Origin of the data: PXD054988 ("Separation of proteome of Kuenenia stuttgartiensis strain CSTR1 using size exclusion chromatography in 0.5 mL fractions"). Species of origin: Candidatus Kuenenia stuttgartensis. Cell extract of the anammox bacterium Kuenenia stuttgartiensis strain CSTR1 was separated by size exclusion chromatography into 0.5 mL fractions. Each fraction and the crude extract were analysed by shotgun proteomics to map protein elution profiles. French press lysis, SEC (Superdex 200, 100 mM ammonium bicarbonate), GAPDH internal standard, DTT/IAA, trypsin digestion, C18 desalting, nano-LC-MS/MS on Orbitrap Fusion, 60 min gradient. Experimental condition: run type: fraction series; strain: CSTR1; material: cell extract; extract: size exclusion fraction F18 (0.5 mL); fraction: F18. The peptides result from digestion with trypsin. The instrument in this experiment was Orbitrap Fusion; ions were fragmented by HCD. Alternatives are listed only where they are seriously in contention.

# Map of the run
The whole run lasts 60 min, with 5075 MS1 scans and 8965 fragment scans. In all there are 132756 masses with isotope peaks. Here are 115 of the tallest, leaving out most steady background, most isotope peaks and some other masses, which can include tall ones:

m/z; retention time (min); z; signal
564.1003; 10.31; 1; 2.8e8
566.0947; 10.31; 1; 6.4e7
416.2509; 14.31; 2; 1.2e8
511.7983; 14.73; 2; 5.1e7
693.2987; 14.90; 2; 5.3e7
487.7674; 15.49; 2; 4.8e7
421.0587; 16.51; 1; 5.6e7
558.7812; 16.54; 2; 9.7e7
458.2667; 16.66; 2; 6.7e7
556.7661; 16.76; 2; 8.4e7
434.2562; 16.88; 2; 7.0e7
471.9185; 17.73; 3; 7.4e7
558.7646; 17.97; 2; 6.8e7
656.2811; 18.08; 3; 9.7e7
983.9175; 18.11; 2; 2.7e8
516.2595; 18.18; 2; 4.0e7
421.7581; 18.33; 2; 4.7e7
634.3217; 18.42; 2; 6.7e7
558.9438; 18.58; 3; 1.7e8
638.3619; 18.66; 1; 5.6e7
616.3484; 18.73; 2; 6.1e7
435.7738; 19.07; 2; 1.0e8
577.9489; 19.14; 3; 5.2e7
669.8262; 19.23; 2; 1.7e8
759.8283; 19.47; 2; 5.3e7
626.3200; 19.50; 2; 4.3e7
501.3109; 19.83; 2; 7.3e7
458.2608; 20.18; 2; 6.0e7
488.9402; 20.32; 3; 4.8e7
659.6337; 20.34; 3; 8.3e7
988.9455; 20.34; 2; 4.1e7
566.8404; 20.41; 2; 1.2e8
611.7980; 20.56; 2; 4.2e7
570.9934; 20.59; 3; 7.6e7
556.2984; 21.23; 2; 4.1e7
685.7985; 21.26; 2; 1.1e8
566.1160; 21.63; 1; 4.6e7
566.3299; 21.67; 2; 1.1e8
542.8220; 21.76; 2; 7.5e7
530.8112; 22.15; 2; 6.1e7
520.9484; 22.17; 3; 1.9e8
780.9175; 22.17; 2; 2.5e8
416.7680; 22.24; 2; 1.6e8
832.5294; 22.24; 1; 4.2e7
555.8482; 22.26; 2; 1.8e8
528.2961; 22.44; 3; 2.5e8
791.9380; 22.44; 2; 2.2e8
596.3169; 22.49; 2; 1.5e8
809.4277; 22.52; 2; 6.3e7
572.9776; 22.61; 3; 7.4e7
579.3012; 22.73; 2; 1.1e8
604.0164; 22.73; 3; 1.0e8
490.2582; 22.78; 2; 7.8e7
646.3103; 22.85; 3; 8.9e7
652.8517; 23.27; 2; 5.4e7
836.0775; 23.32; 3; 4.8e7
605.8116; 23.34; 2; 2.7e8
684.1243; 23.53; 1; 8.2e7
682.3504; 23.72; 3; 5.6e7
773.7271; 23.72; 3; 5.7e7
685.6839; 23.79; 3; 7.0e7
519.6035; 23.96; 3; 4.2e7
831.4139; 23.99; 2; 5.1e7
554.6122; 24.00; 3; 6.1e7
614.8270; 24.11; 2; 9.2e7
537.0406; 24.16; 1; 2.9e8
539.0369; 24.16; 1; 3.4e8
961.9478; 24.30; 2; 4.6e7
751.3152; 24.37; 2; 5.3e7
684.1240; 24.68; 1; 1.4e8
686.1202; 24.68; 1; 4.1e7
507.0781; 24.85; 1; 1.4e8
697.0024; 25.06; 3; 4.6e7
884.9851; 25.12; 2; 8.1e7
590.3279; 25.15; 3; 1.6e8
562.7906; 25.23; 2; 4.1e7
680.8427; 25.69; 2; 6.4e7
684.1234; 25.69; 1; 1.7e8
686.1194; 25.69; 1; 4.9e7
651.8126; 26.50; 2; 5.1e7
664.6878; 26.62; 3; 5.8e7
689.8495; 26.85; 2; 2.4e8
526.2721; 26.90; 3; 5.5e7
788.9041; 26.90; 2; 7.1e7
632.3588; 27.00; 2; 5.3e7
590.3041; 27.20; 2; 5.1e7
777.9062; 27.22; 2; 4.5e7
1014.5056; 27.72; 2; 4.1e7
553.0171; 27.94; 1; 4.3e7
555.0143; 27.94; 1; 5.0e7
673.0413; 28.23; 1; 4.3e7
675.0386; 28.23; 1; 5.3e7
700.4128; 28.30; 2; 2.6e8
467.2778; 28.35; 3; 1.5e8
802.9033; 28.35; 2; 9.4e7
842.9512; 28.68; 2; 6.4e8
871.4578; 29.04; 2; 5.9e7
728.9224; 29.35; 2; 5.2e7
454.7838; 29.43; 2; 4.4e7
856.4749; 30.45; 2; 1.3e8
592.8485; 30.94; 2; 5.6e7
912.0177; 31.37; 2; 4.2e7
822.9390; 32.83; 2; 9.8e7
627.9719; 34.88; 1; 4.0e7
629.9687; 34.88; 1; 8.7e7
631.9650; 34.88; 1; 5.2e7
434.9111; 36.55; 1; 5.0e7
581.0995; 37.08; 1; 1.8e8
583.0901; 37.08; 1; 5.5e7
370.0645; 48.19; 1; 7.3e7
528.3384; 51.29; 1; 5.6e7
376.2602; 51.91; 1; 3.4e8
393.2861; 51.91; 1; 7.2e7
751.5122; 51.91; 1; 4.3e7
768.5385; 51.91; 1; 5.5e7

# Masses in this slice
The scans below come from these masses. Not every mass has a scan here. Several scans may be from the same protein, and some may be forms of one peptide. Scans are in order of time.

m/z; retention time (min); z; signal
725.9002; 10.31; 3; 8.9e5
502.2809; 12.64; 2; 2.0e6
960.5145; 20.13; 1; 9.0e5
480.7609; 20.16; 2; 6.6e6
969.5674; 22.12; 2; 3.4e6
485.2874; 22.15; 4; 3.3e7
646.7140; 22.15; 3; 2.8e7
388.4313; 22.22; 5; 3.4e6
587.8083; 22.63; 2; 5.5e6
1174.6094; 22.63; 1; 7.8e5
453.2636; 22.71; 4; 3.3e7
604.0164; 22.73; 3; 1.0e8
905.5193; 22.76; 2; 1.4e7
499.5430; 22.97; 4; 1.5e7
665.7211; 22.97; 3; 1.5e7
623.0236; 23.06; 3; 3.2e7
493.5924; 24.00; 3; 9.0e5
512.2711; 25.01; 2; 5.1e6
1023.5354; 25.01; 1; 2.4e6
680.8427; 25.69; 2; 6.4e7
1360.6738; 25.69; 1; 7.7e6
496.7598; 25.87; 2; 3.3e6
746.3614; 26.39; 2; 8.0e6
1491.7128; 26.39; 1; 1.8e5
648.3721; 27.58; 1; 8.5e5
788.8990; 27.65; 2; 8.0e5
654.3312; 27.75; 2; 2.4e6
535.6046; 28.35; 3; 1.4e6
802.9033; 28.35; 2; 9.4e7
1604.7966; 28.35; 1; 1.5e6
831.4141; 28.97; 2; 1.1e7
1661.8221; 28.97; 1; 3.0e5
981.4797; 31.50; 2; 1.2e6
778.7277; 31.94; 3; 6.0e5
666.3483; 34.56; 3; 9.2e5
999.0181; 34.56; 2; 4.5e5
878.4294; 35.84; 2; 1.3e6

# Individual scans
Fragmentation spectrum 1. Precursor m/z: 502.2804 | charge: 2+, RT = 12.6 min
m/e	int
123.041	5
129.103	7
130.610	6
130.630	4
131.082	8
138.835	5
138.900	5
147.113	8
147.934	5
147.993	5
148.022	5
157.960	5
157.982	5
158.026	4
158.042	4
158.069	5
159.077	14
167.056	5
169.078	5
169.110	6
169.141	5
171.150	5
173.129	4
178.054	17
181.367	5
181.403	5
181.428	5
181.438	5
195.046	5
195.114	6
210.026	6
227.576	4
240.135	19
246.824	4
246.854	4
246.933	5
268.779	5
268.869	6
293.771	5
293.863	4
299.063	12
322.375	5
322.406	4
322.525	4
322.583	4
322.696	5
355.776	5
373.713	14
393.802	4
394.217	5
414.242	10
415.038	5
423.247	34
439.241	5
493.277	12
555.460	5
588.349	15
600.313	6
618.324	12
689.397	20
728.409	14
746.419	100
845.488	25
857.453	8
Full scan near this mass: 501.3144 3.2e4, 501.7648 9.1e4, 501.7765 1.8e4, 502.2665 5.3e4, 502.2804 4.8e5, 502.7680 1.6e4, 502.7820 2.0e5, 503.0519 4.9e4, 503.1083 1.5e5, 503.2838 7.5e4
ID: GTVGTGRVEK (0.99)
Protein: Elongation factor Tu (tufA, Q1Q123, Kuenenia stuttgartiensis)
What each peak is: y1 147.113 | y5 588.349 | y6 689.397 | y7 746.419 | y7^2 373.713 | y8 845.488 | y8^2 423.247 | b2 159.077 | b8 728.409 | b9 857.453 | y1-H2O 129.103 | y8-H2O^2 414.242 | b3-H2O 240.135 | a2 131.082 | precursor-H2O^2 493.277

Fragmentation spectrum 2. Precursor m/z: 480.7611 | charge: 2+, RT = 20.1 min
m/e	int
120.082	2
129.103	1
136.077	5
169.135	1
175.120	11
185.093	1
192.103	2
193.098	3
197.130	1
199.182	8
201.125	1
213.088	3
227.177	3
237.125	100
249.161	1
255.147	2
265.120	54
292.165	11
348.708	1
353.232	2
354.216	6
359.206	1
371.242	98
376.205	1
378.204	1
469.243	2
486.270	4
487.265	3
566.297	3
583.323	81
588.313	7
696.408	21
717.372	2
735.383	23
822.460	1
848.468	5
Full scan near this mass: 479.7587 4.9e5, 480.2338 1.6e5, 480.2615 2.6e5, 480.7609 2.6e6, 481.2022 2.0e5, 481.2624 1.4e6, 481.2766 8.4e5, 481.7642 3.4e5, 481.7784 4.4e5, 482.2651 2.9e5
ID: TYIPDPVR (0.99)
Protein: Elongation factor Tu (tufA, Q1Q123, Kuenenia stuttgartiensis)
What each peak is: y1 175.120 | y3 371.242 | y4 486.270 | y5 583.323 | y5^2 292.165 | y6 696.408 | y6^2 348.708 | b2 265.120 | b3 378.204 | y3-H2O 353.232 | y3-NH3 354.216 | y4-NH3 469.243 | y5-NH3 566.297 | a2 237.125 | int PV-CO 169.135 | int PD-CO 185.093 | int PV 197.130 | int PD 213.088 | Y immonium 136.077

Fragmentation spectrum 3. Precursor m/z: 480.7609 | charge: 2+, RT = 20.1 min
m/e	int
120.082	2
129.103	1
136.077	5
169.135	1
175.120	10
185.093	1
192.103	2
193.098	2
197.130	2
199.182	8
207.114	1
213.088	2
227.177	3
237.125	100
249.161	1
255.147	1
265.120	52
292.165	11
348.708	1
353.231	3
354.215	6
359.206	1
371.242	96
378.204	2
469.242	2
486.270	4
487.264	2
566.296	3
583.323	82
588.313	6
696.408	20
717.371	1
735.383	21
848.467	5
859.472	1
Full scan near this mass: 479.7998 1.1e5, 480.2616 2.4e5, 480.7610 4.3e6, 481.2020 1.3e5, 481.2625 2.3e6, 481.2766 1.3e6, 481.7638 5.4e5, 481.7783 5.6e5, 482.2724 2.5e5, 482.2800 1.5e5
The same precursor as scan 2 and at about the same time. The peaks in common include scan 2's b3, y1, y3, y4, y5, y5^2, y6 and y6^2.
ID: TYIPDPVR (0.99)
Protein: Elongation factor Tu (tufA, Q1Q123, Kuenenia stuttgartiensis)
What each peak is: y1 175.120 | y3 371.242 | y4 486.270 | y5 583.323 | y5^2 292.165 | y6 696.408 | y6^2 348.708 | y7 859.472 | b2 265.120 | b3 378.204 | y3-H2O 353.231 | y3-NH3 354.215 | y4-NH3 469.242 | y5-NH3 566.296 | a2 237.125 | int PV-CO 169.135 | int PD-CO 185.093 | int PV 197.130 | int PD 213.088 | Y immonium 136.077

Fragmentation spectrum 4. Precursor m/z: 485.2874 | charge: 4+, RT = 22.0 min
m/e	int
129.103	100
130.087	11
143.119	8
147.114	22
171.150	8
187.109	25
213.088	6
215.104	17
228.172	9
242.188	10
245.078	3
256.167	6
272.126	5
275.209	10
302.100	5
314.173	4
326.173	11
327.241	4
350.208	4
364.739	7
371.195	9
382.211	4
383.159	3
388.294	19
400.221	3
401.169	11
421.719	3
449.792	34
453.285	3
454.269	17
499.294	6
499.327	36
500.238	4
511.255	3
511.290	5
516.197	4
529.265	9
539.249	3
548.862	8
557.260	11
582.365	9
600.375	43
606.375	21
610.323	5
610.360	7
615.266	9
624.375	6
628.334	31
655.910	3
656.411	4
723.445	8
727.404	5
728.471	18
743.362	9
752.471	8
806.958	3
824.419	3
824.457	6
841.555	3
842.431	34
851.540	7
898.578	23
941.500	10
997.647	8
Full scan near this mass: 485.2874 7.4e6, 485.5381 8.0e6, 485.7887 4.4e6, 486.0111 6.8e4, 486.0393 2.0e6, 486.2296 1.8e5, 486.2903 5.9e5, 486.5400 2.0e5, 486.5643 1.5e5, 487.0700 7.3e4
ID: VKVGDEVDVVGIKPDIKK (0.99)
Protein: Elongation factor Tu (tufA, Q1Q123, Kuenenia stuttgartiensis)
What each peak is: y1 147.114 | y2 275.209 | y3 388.294 | y5 600.375 | y6 728.471 | y6^2 364.739 | y7 841.555 | y8 898.578 | y8^2 449.792 | y9 997.647 | y9^2 499.327 | y10^2 548.862 | y11^2 606.375 | y12^2 655.910 | b2 228.172 | b3 327.241 | b5 499.294 | b6 628.334 | b7 727.404 | b8 842.431 | b8^2 421.719 | b9 941.500 | y1-H2O 129.103 | y1-NH3 130.087 | y5-H2O 582.365 | b6-H2O 610.323 | b8-H2O 824.419 | int VD-CO 187.109 | int PD 213.088 | int VD 215.104 | int IK 242.188 | int DE 245.078 | int VVG 256.167 | int VGD 272.126 | int GDE 302.100 | int VDV 314.173 | int PDI 326.173 | int DVVG 371.195 | int KVGD 400.221 | int VGDE 401.169 | int IKPD 454.269 | y12^2 M+1 656.411

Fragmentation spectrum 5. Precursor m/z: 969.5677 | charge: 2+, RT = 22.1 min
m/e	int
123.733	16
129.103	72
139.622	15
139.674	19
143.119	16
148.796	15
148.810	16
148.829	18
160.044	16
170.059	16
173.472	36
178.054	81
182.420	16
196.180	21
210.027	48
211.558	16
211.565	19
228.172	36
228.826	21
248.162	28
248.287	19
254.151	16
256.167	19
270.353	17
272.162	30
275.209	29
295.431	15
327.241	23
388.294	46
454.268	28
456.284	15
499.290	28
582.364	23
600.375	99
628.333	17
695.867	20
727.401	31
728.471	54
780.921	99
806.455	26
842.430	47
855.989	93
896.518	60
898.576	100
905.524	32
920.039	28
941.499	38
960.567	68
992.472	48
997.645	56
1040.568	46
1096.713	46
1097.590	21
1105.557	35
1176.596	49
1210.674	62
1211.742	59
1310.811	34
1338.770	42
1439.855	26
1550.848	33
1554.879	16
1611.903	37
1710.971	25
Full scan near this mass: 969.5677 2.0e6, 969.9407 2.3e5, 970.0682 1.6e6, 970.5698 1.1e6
The same neutral mass as scan 4, in a different charge state and at about the same time. Recurring here: that scan's b8, b9, y2, y3, y5, y6, y8 and y9.
ID: VKVGDEVDVVGIKPDIKK (0.99)
Protein: Elongation factor Tu (tufA, Q1Q123, Kuenenia stuttgartiensis)
What each peak is: y2 275.209 | y3 388.294 | y5 600.375 | y6 728.471 | y8 898.576 | y9 997.645 | y10 1096.713 | y11 1211.742 | y12 1310.811 | y13 1439.855 | y14 1554.879 | y15 1611.903 | y15^2 806.455 | y16 1710.971 | y16^2 855.989 | y17^2 920.039 | b2 228.172 | b3 327.241 | b5 499.290 | b6 628.333 | b7 727.401 | b8 842.430 | b9 941.499 | b10 1040.568 | b11 1097.590 | b12 1210.674 | b13 1338.770 | b15 1550.848 | b17^2 896.518 | y1-H2O 129.103 | y5-H2O 582.364 | precursor-H2O^2 960.567 | int VVG 256.167 | int IKPD 454.268

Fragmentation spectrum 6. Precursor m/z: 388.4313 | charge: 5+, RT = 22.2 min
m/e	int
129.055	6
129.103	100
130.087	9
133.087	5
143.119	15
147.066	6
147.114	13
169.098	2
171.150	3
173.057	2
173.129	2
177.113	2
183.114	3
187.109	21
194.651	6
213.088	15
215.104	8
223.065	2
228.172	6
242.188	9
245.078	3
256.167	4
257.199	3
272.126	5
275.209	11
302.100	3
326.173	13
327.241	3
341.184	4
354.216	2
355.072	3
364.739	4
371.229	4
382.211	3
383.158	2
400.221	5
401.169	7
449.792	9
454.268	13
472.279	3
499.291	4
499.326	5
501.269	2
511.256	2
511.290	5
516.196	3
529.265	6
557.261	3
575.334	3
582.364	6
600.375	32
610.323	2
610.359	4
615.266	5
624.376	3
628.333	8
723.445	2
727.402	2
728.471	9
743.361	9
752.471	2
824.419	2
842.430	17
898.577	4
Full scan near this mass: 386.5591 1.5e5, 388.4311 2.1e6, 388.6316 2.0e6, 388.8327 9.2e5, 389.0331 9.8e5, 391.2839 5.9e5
Same neutral mass as scan 4, at another charge and at about the same time. Shared peaks include that scan's y1, y2, y5, y6, y6^2, y8, y8^2 and y9^2.
ID: VKVGDEVDVVGIKPDIKK (0.99)
Protein: Elongation factor Tu (tufA, Q1Q123, Kuenenia stuttgartiensis)
What each peak is: y1 147.114 | y2 275.209 | y3^2 194.651 | y5 600.375 | y6 728.471 | y6^2 364.739 | y8 898.577 | y8^2 449.792 | y9^2 499.326 | b2 228.172 | b3 327.241 | b5 499.291 | b6 628.333 | b7 727.402 | b8 842.430 | y1-H2O 129.103 | y1-NH3 130.087 | y2-H2O 257.199 | y5-H2O 582.364 | b6-H2O 610.323 | b8-H2O 824.419 | int VVG 256.167 | int VGD 272.126 | int GDE 302.100 | int PDI 326.173 | int KPD 341.184 | int KVGD 400.221 | int VGDE 401.169 | int IKPD 454.268

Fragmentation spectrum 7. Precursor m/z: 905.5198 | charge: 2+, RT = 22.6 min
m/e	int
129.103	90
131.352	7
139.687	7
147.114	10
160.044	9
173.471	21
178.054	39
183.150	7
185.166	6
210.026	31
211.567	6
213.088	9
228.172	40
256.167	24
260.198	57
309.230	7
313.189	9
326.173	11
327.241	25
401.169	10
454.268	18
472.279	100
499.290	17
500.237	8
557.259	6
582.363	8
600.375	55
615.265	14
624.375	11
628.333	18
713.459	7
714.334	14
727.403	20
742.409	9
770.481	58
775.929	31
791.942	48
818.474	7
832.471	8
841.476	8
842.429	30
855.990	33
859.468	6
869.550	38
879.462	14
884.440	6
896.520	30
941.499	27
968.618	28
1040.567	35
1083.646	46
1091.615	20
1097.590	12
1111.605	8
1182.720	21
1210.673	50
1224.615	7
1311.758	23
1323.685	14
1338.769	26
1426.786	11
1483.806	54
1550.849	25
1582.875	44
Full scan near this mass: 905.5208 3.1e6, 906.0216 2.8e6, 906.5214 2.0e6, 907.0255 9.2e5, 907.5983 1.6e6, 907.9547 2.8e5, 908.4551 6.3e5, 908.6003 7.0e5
Relative to scan 6, this peptide measures about 128.10 Da lighter. Recurring here: that scan's b2, b3, b5, b6, b7, b8 and y1. Moved by the same mass: that scan's y5 to 472.279 (y4 here), y6 to 600.375 (y5 here), y8 to 770.481 (y7 here).
ID: VKVGDEVDVVGIKPDIK (0.99)
Protein: Elongation factor Tu (tufA, Q1Q123, Kuenenia stuttgartiensis)
What each peak is: y1 147.114 | y2 260.198 | y4 472.279 | y5 600.375 | y6 713.459 | y7 770.481 | y8 869.550 | y9 968.618 | y10 1083.646 | y11 1182.720 | y12 1311.758 | y13 1426.786 | y14 1483.806 | y14^2 742.409 | y15 1582.875 | y15^2 791.942 | y16^2 855.990 | b2 228.172 | b3 327.241 | b5 499.290 | b6 628.333 | b7 727.403 | b8 842.429 | b9 941.499 | b10 1040.567 | b11 1097.590 | b12 1210.673 | b13 1338.769 | b15 1550.849 | b15^2 775.929 | b16^2 832.471 | y1-H2O 129.103 | y4-H2O 454.268 | y5-H2O 582.363 | b3-H2O 309.230 | precursor-H2O^2 896.520 | int PD 213.088 | int VVG 256.167 | int PDI 326.173 | int VGDE 401.169

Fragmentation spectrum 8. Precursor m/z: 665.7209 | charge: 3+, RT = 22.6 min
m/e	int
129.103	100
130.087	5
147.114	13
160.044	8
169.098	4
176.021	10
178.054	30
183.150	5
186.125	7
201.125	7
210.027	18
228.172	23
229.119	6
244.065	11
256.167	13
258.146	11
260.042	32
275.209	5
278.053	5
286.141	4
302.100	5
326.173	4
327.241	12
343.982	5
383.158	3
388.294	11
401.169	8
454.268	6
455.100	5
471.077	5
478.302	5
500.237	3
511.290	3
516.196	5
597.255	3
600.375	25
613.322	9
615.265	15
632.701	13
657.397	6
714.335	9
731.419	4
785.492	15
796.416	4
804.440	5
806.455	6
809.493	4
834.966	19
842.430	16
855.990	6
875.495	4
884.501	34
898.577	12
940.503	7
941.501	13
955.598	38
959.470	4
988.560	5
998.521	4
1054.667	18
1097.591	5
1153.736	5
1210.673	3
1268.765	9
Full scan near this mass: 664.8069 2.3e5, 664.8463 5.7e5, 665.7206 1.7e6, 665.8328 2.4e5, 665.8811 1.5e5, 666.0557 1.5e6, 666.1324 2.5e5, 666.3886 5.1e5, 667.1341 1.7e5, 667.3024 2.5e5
Compared with scan 5, the neutral mass is about 57.02 Da heavier. Recurring here: that scan's b3, b8, b9, b11, b12, y2, y3 and y5. Moved by the same mass: scan 5's y6 to 785.492, y8 to 955.598, y9 to 1054.667, y10 to 1153.736, y11 to 1268.765.
ID: VKVGDEVDVVGIK[+57.0215]PDIKK (0.55); or VKVGDEVDVVGIKPD[+57.0215]IKK (0.20)
These differ only in where the modification sits.
Protein: Elongation factor Tu (tufA, Q1Q123, Kuenenia stuttgartiensis), if the peptide is right
What each peak is (first sequence): y1 147.114 | y2 275.209 | y3 388.294 | y5 600.375 | y6 785.492 | y7 898.577 | y8 955.598 | y8^2 478.302 | y9 1054.667 | y10 1153.736 | y11 1268.765 | y14^2 806.455 | y15^2 834.966 | y16^2 884.501 | y17^3 632.701 | b2 228.172 | b3 327.241 | b8 842.430 | b9 941.501 | b11 1097.591 | b12 1210.673 | b15^2 804.440 | y1-H2O 129.103 | y1-NH3 130.087 | y16-H2O^2 875.495 | int EV-CO 201.125 | int EV 229.119 | int VVG 256.167 | int GDE 302.100 | int PDI 326.173 | int VGDE 401.169 | int PDIK 454.268 | int IK[+57.0215]PD 511.290

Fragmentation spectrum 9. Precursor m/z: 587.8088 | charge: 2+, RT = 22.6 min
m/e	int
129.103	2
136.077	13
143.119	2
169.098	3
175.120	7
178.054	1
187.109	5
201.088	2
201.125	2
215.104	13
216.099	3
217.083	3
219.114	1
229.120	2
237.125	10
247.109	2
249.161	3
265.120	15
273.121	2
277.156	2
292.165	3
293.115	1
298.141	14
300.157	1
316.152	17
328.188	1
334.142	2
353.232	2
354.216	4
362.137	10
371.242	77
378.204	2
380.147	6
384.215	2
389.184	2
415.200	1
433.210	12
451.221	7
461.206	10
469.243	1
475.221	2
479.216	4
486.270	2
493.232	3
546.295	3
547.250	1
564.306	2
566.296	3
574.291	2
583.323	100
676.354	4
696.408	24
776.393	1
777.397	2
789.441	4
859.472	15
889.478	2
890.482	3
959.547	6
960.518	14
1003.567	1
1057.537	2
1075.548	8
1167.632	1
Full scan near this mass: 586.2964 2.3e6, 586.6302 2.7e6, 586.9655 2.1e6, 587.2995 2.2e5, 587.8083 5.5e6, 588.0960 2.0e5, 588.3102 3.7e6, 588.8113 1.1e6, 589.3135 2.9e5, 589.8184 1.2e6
Compared with scan 2, the neutral mass is about 214.10 Da heavier. Recurring here: scan 2's y1, y3, y4, y5, y5^2 and y6. Moved by the same mass: scan 2's b2 to 479.216 (b4 here).
ID: VDTYIPDPVR (0.99)
Protein: Elongation factor Tu (tufA, Q1Q123, Kuenenia stuttgartiensis)
What each peak is: y1 175.120 | y3 371.242 | y4 486.270 | y5 583.323 | y5^2 292.165 | y6 696.408 | y7 859.472 | y8 960.518 | y9 1075.548 | b2 215.104 | b3 316.152 | b4 479.216 | y3-H2O 353.232 | y3-NH3 354.216 | y4-NH3 469.243 | y5-NH3 566.296 | y9-H2O 1057.537 | b3-H2O 298.141 | b4-H2O 461.206 | b5-H2O 574.291 | a2 187.109 | a4 451.221 | int DT 217.083 | int TY-CO 237.125 | int TY-H2O 247.109 | int YI-CO 249.161 | int TY 265.120 | int YI 277.156 | int DTY-H2O 362.137 | int TYI 378.204 | int DTY 380.147 | int DTYI 493.232 | Y immonium 136.077

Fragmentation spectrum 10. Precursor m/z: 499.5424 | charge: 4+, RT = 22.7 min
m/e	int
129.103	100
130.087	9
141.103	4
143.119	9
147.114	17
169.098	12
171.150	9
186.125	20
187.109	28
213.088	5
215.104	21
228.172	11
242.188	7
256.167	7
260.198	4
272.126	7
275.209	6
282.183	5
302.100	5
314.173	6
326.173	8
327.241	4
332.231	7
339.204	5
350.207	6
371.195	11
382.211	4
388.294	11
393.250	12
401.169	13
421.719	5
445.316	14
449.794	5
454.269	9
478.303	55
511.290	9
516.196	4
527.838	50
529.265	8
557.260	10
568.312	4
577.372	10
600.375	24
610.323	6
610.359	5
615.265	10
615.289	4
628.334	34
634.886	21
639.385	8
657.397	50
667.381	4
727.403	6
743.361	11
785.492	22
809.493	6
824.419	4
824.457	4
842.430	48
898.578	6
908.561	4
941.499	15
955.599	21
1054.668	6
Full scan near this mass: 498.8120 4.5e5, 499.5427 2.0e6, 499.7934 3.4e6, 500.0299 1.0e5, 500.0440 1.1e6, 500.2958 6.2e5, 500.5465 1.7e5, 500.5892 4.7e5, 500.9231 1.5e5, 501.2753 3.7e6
ID: VKVGDEVDVVGIKPDIK[+57.0215]K (0.50); or VKVGDEVDVVGIKPD[+57.0215]IKK (0.25)
These differ only in where the modification sits.
Protein: Elongation factor Tu (tufA, Q1Q123, Kuenenia stuttgartiensis), if the peptide is right
What each peak is (first sequence): y1 147.114 | y2 332.231 | y3 445.316 | y5 657.397 | y6 785.492 | y6^2 393.250 | y7 898.578 | y7^2 449.794 | y8 955.599 | y8^2 478.303 | y9 1054.668 | y9^2 527.838 | y10^2 577.372 | y11^2 634.886 | b2 228.172 | b3 327.241 | b6 628.334 | b7 727.403 | b8 842.430 | b8^2 421.719 | b9 941.499 | y1-H2O 129.103 | y1-NH3 130.087 | y5-H2O 639.385 | b6-H2O 610.323 | b8-H2O 824.419 | int VD-CO 187.109 | int PD 213.088 | int VD 215.104 | int IK 242.188 | int VVG 256.167 | int VGD 272.126 | int GDE 302.100 | int VDV 314.173 | int PDI 326.173 | int DVVG 371.195 | int VGDE 401.169 | int IKPD 454.269 | int PDIK[+57.0215] 511.290

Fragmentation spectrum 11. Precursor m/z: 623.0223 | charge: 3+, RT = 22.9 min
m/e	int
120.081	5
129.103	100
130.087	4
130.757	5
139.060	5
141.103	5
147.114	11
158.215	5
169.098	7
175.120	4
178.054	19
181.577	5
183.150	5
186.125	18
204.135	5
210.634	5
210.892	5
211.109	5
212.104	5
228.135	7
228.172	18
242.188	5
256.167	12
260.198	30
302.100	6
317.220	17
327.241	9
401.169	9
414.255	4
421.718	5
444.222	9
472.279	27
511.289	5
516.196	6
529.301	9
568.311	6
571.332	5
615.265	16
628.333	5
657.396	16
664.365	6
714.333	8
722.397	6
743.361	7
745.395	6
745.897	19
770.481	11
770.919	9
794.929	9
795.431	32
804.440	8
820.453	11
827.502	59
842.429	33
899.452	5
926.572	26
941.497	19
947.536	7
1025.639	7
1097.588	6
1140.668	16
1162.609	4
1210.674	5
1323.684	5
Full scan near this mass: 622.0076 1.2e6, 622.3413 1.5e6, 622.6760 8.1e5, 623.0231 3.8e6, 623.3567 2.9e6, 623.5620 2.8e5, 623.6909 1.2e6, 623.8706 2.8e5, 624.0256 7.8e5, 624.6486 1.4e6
Relative to scan 7, the neutral mass is about 57.02 Da heavier. The peaks in common include scan 7's b3, b6, b8, b9, b11, b12, y1 and y2. Moved by the same mass, divided by the ion's charge: that scan's b15^2 to 804.440, y4 to 529.301, y5 to 657.396, y6 to 770.481, y7 to 827.502.
ID: VKVGDEVDVVGIKPD[+57.0215]IK (0.50); or VKVGDEVDVVGIK[+57.0215]PDIK (0.25)
These differ only in where the modification sits.
Protein: Elongation factor Tu (tufA, Q1Q123, Kuenenia stuttgartiensis), if the peptide is right
What each peak is (first sequence): y1 147.114 | y2 260.198 | y4 529.301 | y5 657.396 | y6 770.481 | y7 827.502 | y7^2 414.255 | y8 926.572 | y9 1025.639 | y10 1140.668 | y14^2 770.919 | y15^2 820.453 | b2 228.172 | b3 327.241 | b6 628.333 | b8 842.429 | b8^2 421.718 | b9 941.497 | b11 1097.588 | b12 1210.674 | b15^2 804.440 | y1-H2O 129.103 | y1-NH3 130.087 | y2-H2O 242.188 | y4-H2O 511.289 | b15-H2O^2 795.431 | int VVG 256.167 | int GDE 302.100 | int VGDE 401.169

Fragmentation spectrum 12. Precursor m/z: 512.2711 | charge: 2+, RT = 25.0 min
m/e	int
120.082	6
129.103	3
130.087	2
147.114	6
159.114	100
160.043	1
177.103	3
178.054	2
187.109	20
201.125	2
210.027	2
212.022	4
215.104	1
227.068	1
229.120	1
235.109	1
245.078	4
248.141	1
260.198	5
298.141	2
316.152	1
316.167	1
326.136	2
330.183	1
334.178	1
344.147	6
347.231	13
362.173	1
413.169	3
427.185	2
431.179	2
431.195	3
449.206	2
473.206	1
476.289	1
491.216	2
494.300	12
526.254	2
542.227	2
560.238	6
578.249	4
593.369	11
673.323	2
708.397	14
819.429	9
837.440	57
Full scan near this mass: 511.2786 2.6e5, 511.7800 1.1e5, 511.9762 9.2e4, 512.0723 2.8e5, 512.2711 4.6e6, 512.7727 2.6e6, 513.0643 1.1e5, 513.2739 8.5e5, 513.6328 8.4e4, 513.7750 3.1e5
ID: SVEDVFSIK (0.99)
Protein: Elongation factor Tu (tufA, Q1Q123, Kuenenia stuttgartiensis)
What each peak is: y1 147.114 | y2 260.198 | y3 347.231 | y4 494.300 | y5 593.369 | y6 708.397 | y7 837.440 | b2 187.109 | b3 316.152 | b4 431.179 | y1-H2O 129.103 | y1-NH3 130.087 | y4-H2O 476.289 | y7-H2O 819.429 | b3-H2O 298.141 | b4-H2O 413.169 | a2 159.114 | int SI 201.125 | int DV 215.104 | int ED-H2O 227.068 | int VE 229.120 | int FS 235.109 | int ED 245.078 | int VFS-H2O 316.167 | int VED-H2O 326.136 | int VFS 334.178 | int VED 344.147 | int DVF 362.173 | int DVFS 449.206 | int EDVF 491.216 | F immonium 120.082

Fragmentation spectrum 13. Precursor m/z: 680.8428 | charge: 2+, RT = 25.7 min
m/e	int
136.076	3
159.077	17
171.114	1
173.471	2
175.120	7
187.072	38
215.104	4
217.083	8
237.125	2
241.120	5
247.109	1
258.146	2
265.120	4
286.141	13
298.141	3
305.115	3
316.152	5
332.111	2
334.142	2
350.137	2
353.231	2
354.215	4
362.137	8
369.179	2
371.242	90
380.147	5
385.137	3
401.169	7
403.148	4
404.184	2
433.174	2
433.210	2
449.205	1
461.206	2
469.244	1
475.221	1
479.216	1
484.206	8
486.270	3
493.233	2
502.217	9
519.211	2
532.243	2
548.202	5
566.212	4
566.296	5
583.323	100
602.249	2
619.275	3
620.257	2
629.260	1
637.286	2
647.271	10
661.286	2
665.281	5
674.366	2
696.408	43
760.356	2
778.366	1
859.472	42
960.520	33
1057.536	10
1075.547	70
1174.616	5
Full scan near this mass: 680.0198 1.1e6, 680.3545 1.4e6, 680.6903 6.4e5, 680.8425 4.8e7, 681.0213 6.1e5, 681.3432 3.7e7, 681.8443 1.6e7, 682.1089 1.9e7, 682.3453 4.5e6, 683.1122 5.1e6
Compared with scan 9, the neutral mass is about 186.07 Da heavier. Recurring here: scan 9's y1, y3, y4, y5, y6, y7, y8 and y9. Moved by the same mass: that scan's b2 to 401.169 (b4 here), b3 to 502.217 (b5 here), b4 to 665.281 (b6 here).
ID: DAVDTYIPDPVR (0.99)
Protein: Elongation factor Tu (tufA, Q1Q123, Kuenenia stuttgartiensis)
What each peak is: y1 175.120 | y3 371.242 | y4 486.270 | y5 583.323 | y6 696.408 | y7 859.472 | y8 960.520 | y9 1075.547 | y10 1174.616 | b2 187.072 | b3 286.141 | b4 401.169 | b5 502.217 | b6 665.281 | b7 778.366 | y3-H2O 353.231 | y3-NH3 354.215 | y4-NH3 469.244 | y5-NH3 566.296 | y9-H2O 1057.536 | b5-H2O 484.206 | b6-H2O 647.271 | b7-H2O 760.356 | a2 159.077 | a3 258.146 | a6 637.286 | int AV 171.114 | int VD 215.104 | int DT 217.083 | int TY-CO 237.125 | int TY-H2O 247.109 | int TY 265.120 | int VDT-H2O 298.141 | int VDT 316.152 | int DTY-H2O 362.137 | int DTY 380.147 | int VDTY 479.216 | int DTYI 493.233 | Y immonium 136.076

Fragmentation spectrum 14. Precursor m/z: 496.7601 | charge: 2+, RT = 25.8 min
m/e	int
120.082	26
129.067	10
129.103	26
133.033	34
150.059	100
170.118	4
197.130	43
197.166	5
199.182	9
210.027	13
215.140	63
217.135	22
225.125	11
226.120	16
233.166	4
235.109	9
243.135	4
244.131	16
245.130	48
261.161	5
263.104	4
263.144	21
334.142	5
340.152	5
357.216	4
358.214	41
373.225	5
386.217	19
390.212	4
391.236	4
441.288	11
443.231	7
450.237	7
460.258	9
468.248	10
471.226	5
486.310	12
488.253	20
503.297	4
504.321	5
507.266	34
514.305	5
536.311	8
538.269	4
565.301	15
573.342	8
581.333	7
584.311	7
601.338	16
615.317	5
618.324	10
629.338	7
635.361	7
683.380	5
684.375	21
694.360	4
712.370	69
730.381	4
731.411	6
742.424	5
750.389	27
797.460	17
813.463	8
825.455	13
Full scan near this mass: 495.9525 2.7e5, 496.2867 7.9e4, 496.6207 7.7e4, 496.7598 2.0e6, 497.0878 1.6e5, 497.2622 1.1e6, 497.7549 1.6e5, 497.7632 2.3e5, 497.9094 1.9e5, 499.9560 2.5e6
ID: EIDKPFLM (0.99)
Protein: Elongation factor Tu (tufA, Q1Q123, Kuenenia stuttgartiensis)
What each peak is: y1 150.059 | y2 263.144 | y4 507.266 | y5 635.361 | y6 750.389 | b2 243.135 | b6 730.381 | b2-H2O 225.125 | b3-H2O 340.152 | b4-H2O 468.248 | b5-H2O 565.301 | b6-H2O 712.370 | b7-H2O 825.455 | a2 215.140 | precursor-NH3^2 488.253 | int PF-CO 217.135 | int FL-CO 233.166 | int DK 244.131 | int PF 245.130 | int FL 261.161 | int IDK 357.216 | int PFL 358.214 | int KPF 373.225 | int KPFL 486.310 | F immonium 120.082

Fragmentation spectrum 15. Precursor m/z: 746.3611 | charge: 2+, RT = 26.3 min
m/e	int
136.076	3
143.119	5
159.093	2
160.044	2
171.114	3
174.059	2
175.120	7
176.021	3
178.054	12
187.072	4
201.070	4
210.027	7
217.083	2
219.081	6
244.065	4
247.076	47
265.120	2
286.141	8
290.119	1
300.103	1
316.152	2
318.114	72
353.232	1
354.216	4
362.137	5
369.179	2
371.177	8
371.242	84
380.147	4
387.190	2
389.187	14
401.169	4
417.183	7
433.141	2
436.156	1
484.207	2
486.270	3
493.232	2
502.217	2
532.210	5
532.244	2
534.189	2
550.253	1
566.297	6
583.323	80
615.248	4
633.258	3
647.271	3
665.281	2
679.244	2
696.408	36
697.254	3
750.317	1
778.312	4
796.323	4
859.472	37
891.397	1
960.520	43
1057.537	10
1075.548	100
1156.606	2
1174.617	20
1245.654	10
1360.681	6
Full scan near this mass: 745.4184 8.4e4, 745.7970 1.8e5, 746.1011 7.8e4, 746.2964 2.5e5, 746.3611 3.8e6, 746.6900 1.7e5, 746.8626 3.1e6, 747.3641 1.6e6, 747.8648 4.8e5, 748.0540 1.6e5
Compared with scan 13, the neutral mass is about 131.04 Da heavier. Shared peaks include that scan's y3, y4, y5, y6, y7, y8, y9 and y10. Moved by the same mass: that scan's b2 to 318.114 (b3 here), b3 to 417.183 (b4 here), b4 to 532.210 (b5 here), b5 to 633.258 (b6 here), b6 to 796.323 (b7 here).
ID: MDAVDTYIPDPVR (0.99)
Protein: Elongation factor Tu (tufA, Q1Q123, Kuenenia stuttgartiensis)
What each peak is: y1 175.120 | y3 371.242 | y4 486.270 | y5 583.323 | y6 696.408 | y7 859.472 | y8 960.520 | y9 1075.548 | y10 1174.617 | y11 1245.654 | y12 1360.681 | b2 247.076 | b3 318.114 | b4 417.183 | b5 532.210 | b6 633.258 | b7 796.323 | y3-H2O 353.232 | y3-NH3 354.216 | y5-NH3 566.297 | y9-H2O 1057.537 | y10-H2O 1156.606 | b3-H2O 300.103 | b6-H2O 615.248 | b7-H2O 778.312 | b8-H2O 891.397 | a2 219.081 | a3 290.119 | a4 389.187 | int AV-CO 143.119 | int AV 171.114 | int DA 187.072 | int DT 217.083 | int TY 265.120 | int DAV 286.141 | int VDT 316.152 | int DTY-H2O 362.137 | int DTY 380.147 | int AVDT 387.190 | int DAVD 401.169 | int DTYI 493.232 | Y immonium 136.076

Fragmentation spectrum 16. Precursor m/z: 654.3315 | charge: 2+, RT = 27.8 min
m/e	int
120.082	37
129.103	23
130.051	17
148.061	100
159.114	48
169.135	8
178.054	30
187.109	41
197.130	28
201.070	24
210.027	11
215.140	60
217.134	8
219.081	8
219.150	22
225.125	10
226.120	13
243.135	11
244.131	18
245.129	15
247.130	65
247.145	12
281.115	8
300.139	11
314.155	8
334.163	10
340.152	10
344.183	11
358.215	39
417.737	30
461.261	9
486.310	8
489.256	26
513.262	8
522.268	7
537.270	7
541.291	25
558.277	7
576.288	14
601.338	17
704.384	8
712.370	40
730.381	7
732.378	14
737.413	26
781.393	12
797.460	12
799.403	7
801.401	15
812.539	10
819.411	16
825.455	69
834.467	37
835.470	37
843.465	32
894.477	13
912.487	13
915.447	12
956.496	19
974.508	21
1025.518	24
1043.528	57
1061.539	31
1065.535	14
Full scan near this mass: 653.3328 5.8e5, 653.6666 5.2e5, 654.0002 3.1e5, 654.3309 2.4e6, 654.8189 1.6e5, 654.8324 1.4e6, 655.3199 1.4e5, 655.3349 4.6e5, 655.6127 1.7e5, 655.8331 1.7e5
Compared with scan 14, this peptide measures about 315.14 Da heavier. Recurring here: that scan's b2 and b6. Moved by the same mass: that scan's y6 to 1065.535 (y9 here).
ID: EIDKPFLMSVE (0.99)
Protein: Elongation factor Tu (tufA, Q1Q123, Kuenenia stuttgartiensis)
What each peak is: y1 148.061 | y2 247.130 | y3 334.163 | y9 1065.535 | b2 243.135 | b6 730.381 | b7 843.465 | b8 974.508 | b9 1061.539 | y1-H2O 130.051 | b2-H2O 225.125 | b3-H2O 340.152 | b6-H2O 712.370 | b7-H2O 825.455 | b8-H2O 956.496 | b9-H2O 1043.528 | b9-H2O^2 522.268 | a2 215.140 | int SV-CO 159.114 | int SV 187.109 | int MS-H2O 201.070 | int PF-CO 217.134 | int MS 219.081 | int DK 244.131 | int PF 245.129 | int PFL 358.215 | int KPFL 486.310 | int PFLM 489.256 | int PFLMS 576.288 | F immonium 120.082

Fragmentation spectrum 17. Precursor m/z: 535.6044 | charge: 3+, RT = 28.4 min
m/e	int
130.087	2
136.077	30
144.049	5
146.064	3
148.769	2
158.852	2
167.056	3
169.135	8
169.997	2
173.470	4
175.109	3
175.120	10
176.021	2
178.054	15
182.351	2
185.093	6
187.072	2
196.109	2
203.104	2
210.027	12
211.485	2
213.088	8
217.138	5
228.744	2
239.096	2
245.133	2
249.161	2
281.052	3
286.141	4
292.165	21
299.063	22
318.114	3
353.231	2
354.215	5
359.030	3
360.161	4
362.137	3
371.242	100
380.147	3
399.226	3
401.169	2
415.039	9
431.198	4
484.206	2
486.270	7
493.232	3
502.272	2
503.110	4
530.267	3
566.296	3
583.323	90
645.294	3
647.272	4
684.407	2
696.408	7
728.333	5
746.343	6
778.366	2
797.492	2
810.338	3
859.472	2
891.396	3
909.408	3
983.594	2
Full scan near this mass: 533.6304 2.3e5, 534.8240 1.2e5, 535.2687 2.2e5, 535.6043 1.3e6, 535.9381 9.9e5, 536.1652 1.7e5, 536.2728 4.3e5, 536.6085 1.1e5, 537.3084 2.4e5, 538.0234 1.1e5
Compared with scan 15, the neutral mass is about 113.08 Da heavier. Recurring here: that scan's y1, y3, y4, y5, y6 and y7. Moved by the same mass: scan 15's b2 to 360.161 (b3 here), b3 to 431.198 (b4 here), b4 to 530.267 (b5 here), b5 to 645.294 (b6 here), b6 to 746.343 (b7 here).
ID: LMDAVDTYIPDPVR (0.99)
Protein: Elongation factor Tu (tufA, Q1Q123, Kuenenia stuttgartiensis)
What each peak is: y1 175.120 | y3 371.242 | y4 486.270 | y5 583.323 | y5^2 292.165 | y6 696.408 | y7 859.472 | b2 245.133 | b3 360.161 | b4 431.198 | b5 530.267 | b6 645.294 | b7 746.343 | b8 909.408 | y3-H2O 353.231 | y3-NH3 354.215 | y5-NH3 566.296 | b7-H2O 728.333 | b8-H2O 891.396 | a2 217.138 | a5 502.272 | int PD-CO 185.093 | int DA 187.072 | int PD 213.088 | int DAV 286.141 | int MDA 318.114 | int DTY-H2O 362.137 | int DTY 380.147 | int DAVD 401.169 | int DTYI 493.232 | Y immonium 136.077

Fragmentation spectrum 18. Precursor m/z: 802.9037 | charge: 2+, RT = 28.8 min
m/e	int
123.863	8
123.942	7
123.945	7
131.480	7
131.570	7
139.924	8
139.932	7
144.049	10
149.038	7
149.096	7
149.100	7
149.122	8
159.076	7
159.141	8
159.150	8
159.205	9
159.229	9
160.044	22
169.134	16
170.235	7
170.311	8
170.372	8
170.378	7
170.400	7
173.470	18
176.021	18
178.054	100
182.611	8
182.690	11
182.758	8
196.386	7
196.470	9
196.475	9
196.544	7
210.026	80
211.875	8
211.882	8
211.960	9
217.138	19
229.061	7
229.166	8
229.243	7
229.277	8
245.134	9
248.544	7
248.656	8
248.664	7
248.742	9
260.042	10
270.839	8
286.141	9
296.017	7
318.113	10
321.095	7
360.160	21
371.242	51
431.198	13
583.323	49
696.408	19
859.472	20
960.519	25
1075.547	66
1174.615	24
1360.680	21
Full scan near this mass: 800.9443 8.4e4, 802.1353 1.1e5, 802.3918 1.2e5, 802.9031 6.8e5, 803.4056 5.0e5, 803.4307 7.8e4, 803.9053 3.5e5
Same neutral mass as scan 17, at another charge and at about the same time. Recurring here: that scan's b2, b3, b4, y3, y5, y6 and y7.
ID: LMDAVDTYIPDPVR (0.99)
Protein: Elongation factor Tu (tufA, Q1Q123, Kuenenia stuttgartiensis)
What each peak is: y3 371.242 | y5 583.323 | y6 696.408 | y7 859.472 | y8 960.519 | y9 1075.547 | y10 1174.615 | y12 1360.680 | b2 245.134 | b3 360.160 | b4 431.198 | a2 217.138 | int DAV 286.141 | int MDA 318.113

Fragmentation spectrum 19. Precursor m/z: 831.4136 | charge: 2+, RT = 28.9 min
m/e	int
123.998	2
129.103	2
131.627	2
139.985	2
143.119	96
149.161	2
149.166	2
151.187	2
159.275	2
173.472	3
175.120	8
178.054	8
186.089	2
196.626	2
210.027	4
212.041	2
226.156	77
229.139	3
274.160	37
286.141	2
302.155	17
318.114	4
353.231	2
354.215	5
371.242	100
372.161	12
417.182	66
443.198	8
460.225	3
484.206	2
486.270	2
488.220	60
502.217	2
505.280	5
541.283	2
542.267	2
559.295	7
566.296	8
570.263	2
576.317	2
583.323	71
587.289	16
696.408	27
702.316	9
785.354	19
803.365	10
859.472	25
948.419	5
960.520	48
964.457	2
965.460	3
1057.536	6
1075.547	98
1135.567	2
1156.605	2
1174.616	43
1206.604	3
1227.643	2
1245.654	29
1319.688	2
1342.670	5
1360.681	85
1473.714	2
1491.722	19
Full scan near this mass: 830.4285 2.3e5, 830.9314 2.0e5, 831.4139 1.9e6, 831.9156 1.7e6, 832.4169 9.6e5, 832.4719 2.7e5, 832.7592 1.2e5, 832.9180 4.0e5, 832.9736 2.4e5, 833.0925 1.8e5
Relative to scan 18, the neutral mass is about 57.02 Da heavier. Recurring here: that scan's y3, y5, y6, y7, y8, y9, y10 and y12. Moved by the same mass: scan 18's b2 to 302.155, b3 to 417.182, b4 to 488.220.
ID: [+57.0215]-LMDAVDTYIPDPVR (0.85)
Protein: Elongation factor Tu (tufA, Q1Q123, Kuenenia stuttgartiensis)
What each peak is: y1 175.120 | y3 371.242 | y4 486.270 | y5 583.323 | y6 696.408 | y7 859.472 | y8 960.520 | y9 1075.547 | y10 1174.616 | y11 1245.654 | y12 1360.681 | y13 1491.722 | b2 302.155 | b3 417.182 | b4 488.220 | b5 587.289 | b6 702.316 | b7 803.365 | y3-H2O 353.231 | y3-NH3 354.215 | y5-NH3 566.296 | y9-H2O 1057.536 | y10-H2O 1156.605 | y11-H2O 1227.643 | y12-H2O 1342.670 | y13-H2O 1473.714 | b7-H2O 785.354 | b8-H2O 948.419 | a1 143.119 | a2 274.160 | a4 460.225 | a5 559.295 | int DAV 286.141 | int MDA 318.114

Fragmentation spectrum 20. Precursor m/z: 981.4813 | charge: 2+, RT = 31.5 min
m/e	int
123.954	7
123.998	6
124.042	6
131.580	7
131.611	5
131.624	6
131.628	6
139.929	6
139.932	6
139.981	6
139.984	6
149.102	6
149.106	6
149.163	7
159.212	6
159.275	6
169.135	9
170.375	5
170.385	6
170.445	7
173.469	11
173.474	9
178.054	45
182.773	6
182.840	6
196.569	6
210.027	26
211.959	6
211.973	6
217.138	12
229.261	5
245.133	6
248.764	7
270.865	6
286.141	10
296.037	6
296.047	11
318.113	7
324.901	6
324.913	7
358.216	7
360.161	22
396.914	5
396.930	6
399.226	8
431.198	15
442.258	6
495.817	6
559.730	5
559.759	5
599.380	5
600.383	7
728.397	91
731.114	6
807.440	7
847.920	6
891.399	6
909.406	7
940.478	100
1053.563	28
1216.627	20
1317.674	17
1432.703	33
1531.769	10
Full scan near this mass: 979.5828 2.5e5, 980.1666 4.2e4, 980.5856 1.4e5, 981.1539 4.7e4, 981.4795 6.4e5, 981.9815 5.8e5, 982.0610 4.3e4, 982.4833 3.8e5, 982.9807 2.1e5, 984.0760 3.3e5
Relative to scan 18, this peptide measures about 357.16 Da heavier. The peaks in common include that scan's b2, b3 and b4. Moved by the same mass: scan 18's y3 to 728.397 (y6 here), y5 to 940.478 (y8 here), y6 to 1053.563 (y9 here), y7 to 1216.627 (y10 here), y8 to 1317.674 (y11 here).
ID: LMDAVDTYIPDPVREID (0.99)
Protein: Elongation factor Tu (tufA, Q1Q123, Kuenenia stuttgartiensis)
What each peak is: y6 728.397 | y8 940.478 | y9 1053.563 | y10 1216.627 | y11 1317.674 | y12 1432.703 | y13 1531.769 | b2 245.133 | b3 360.161 | b4 431.198 | b8 909.406 | b8-H2O 891.399 | a2 217.138 | int DAV 286.141 | int MDA 318.113

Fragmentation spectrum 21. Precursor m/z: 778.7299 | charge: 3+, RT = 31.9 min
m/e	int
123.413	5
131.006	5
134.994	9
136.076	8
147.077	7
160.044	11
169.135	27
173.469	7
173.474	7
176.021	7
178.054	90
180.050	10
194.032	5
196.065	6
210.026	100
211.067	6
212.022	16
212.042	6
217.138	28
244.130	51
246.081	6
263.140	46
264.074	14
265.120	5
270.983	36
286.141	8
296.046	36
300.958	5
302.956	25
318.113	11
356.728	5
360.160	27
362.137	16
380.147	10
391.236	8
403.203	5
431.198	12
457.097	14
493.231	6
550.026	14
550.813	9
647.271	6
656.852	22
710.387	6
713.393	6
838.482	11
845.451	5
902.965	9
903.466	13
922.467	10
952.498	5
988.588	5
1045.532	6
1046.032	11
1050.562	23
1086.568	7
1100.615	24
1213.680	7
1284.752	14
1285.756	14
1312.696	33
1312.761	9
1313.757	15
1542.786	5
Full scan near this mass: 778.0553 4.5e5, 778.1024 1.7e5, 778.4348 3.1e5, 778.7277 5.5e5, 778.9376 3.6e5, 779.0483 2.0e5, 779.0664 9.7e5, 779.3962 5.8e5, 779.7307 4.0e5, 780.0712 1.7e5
Against scan 20, this peptide measures about 372.22 Da heavier. Recurring here: that scan's b3 and b4. Moved by the same mass: that scan's y6 to 1100.615 (y9 here), y8 to 1312.696 (y11 here).
ID: LMDAVDTYIPDPVREIDKPF (0.99)
Protein: Elongation factor Tu (tufA, Q1Q123, Kuenenia stuttgartiensis)
What each peak is: y2 263.140 | y3 391.236 | y9 1100.615 | y9^2 550.813 | y11 1312.696 | y11^2 656.852 | y12^2 713.393 | y14^2 845.451 | y15^2 902.965 | y16^2 952.498 | y18^2 1045.532 | b3 360.160 | b4 431.198 | a2 217.138 | a4 403.203 | int DAV 286.141 | int MDA 318.113 | int DTY-H2O 362.137 | int DTY 380.147 | int DTYI 493.231 | int PVREID 710.387 | Y immonium 136.076 | y15^2 M+1 903.466 | y18^2 M+1 1046.032

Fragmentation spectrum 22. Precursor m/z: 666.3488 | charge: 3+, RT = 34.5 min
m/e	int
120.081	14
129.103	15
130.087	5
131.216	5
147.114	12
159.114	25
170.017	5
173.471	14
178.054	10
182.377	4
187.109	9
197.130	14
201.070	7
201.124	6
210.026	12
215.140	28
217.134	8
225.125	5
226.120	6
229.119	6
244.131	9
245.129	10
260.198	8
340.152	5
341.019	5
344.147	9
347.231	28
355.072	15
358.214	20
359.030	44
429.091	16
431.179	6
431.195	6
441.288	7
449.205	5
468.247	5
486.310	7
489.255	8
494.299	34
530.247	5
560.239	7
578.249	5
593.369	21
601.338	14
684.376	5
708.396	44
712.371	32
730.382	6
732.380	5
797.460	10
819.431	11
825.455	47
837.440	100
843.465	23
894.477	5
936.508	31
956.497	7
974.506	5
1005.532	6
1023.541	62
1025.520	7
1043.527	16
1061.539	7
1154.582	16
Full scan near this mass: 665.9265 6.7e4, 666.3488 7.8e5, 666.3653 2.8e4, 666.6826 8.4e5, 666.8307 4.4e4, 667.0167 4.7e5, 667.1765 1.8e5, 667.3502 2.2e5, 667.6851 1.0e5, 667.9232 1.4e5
Against scan 16, the neutral mass is about 689.38 Da heavier. Recurring here: that scan's b6, b7, b8 and b9. Shifted by that mass: that scan's y1 to 837.440 (y7 here), y2 to 936.508 (y8 here), y3 to 1023.541 (y9 here).
ID: EIDKPFLMSVEDVFSIK (0.99)
Protein: Elongation factor Tu (tufA, Q1Q123, Kuenenia stuttgartiensis)
What each peak is: y1 147.114 | y2 260.198 | y3 347.231 | y4 494.299 | y5 593.369 | y6 708.396 | y7 837.440 | y8 936.508 | y9 1023.541 | y10 1154.582 | b6 730.382 | b7 843.465 | b8 974.506 | b9 1061.539 | y1-H2O 129.103 | y1-NH3 130.087 | y7-H2O 819.431 | y9-H2O 1005.532 | b2-H2O 225.125 | b3-H2O 340.152 | b4-H2O 468.247 | b6-H2O 712.371 | b7-H2O 825.455 | b8-H2O 956.497 | b9-H2O 1043.527 | a2 215.140 | int SV-CO 159.114 | int SV 187.109 | int SI 201.124 | int PF-CO 217.134 | int ID 229.119 | int DK 244.131 | int PF 245.129 | int VED 344.147 | int PFL 358.214 | int SVED 431.179 | int DVFS 449.205 | int KPFL 486.310 | int PFLM 489.255 | F immonium 120.081

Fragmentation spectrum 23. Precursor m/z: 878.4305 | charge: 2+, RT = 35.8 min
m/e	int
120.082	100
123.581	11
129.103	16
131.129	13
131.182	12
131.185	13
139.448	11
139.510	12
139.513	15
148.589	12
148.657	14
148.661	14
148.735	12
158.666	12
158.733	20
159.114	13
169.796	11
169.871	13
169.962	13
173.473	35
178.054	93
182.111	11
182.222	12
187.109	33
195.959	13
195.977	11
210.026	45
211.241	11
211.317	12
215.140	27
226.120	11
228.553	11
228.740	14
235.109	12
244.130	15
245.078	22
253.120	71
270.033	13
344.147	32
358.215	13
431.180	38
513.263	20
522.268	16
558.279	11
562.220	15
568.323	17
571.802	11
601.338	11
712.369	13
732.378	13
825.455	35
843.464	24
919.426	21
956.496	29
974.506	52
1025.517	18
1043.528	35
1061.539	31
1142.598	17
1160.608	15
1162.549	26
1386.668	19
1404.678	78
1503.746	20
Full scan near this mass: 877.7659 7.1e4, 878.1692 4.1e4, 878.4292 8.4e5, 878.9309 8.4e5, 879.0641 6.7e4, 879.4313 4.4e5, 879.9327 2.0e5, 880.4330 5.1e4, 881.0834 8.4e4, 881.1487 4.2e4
Relative to scan 22, this peptide measures about 241.18 Da lighter. The peaks in common include scan 22's b7, b8 and b9. Shifted by that mass: that scan's y4 to 253.120 (y2 here).
ID: EIDKPFLMSVEDVFS (0.90)
Protein: Elongation factor Tu (tufA, Q1Q123, Kuenenia stuttgartiensis)
What each peak is: y2 253.120 | b7 843.464 | b8 974.506 | b9 1061.539 | b10 1160.608 | b12 1404.678 | b13 1503.746 | y2-H2O 235.109 | b6-H2O 712.369 | b7-H2O 825.455 | b8-H2O 956.496 | b9-H2O 1043.528 | b9-H2O^2 522.268 | b10-H2O 1142.598 | b10-H2O^2 571.802 | b12-H2O 1386.668 | a2 215.140 | int SV-CO 159.114 | int SV 187.109 | int DK 244.130 | int ED 245.078 | int VED 344.147 | int PFL 358.215 | int SVED 431.180 | F immonium 120.082

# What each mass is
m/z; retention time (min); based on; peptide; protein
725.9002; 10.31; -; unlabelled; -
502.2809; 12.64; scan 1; GTVGTGRVEK; tufA
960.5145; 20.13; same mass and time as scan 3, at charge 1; TYIPDPVR; tufA
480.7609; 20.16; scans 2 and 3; TYIPDPVR; tufA
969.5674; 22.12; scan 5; VKVGDEVDVVGIKPDIKK; tufA
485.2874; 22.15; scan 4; VKVGDEVDVVGIKPDIKK; tufA
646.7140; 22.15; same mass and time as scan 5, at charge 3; VKVGDEVDVVGIKPDIKK; tufA
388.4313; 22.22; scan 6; VKVGDEVDVVGIKPDIKK; tufA
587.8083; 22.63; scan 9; VDTYIPDPVR; tufA
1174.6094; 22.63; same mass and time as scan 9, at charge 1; VDTYIPDPVR; tufA
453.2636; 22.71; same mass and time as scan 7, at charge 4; VKVGDEVDVVGIKPDIK; tufA
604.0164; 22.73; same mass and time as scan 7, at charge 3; VKVGDEVDVVGIKPDIK; tufA
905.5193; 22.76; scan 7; VKVGDEVDVVGIKPDIK; tufA
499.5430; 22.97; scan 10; VKVGDEVDVVGIKPDIK[+57.0215]K (only a guess); tufA, if the peptide is right
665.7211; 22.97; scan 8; VKVGDEVDVVGIK[+57.0215]PDIKK (uncertain); tufA, if the peptide is right
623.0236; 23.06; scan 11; VKVGDEVDVVGIKPD[+57.0215]IK (uncertain); tufA, if the peptide is right
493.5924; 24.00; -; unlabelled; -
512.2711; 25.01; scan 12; SVEDVFSIK; tufA
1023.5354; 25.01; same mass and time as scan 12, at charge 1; SVEDVFSIK; tufA
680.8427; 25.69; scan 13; DAVDTYIPDPVR; tufA
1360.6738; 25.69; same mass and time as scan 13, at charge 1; DAVDTYIPDPVR; tufA
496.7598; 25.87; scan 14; EIDKPFLM; tufA
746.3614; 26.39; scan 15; MDAVDTYIPDPVR; tufA
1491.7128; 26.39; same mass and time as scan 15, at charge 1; MDAVDTYIPDPVR; tufA
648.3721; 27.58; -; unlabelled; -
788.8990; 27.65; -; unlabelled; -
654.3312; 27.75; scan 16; EIDKPFLMSVE; tufA
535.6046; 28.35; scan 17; LMDAVDTYIPDPVR; tufA
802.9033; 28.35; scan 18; LMDAVDTYIPDPVR; tufA
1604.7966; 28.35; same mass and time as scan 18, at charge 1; LMDAVDTYIPDPVR; tufA
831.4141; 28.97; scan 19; [+57.0215]-LMDAVDTYIPDPVR; tufA
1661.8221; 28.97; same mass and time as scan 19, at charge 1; [+57.0215]-LMDAVDTYIPDPVR; tufA
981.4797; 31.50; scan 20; LMDAVDTYIPDPVREID; tufA
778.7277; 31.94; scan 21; LMDAVDTYIPDPVREIDKPF; tufA
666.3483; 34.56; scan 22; EIDKPFLMSVEDVFSIK; tufA
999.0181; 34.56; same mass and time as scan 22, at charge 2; EIDKPFLMSVEDVFSIK; tufA
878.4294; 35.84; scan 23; EIDKPFLMSVEDVFS; tufA

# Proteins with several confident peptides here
- Scans 1, 2, 3, 4, 5, 6, 7, 9, 12, 13, 14, 15, 16, 17, 18, 19, 20, 21, 22 and 23: 15 peptides of Elongation factor Tu (tufA, Q1Q123, Kuenenia stuttgartiensis). These scans cover residues 197-227, 230-239 and 242-259 of its 400 residues. Scans 8, 10 and 11 may belong here too.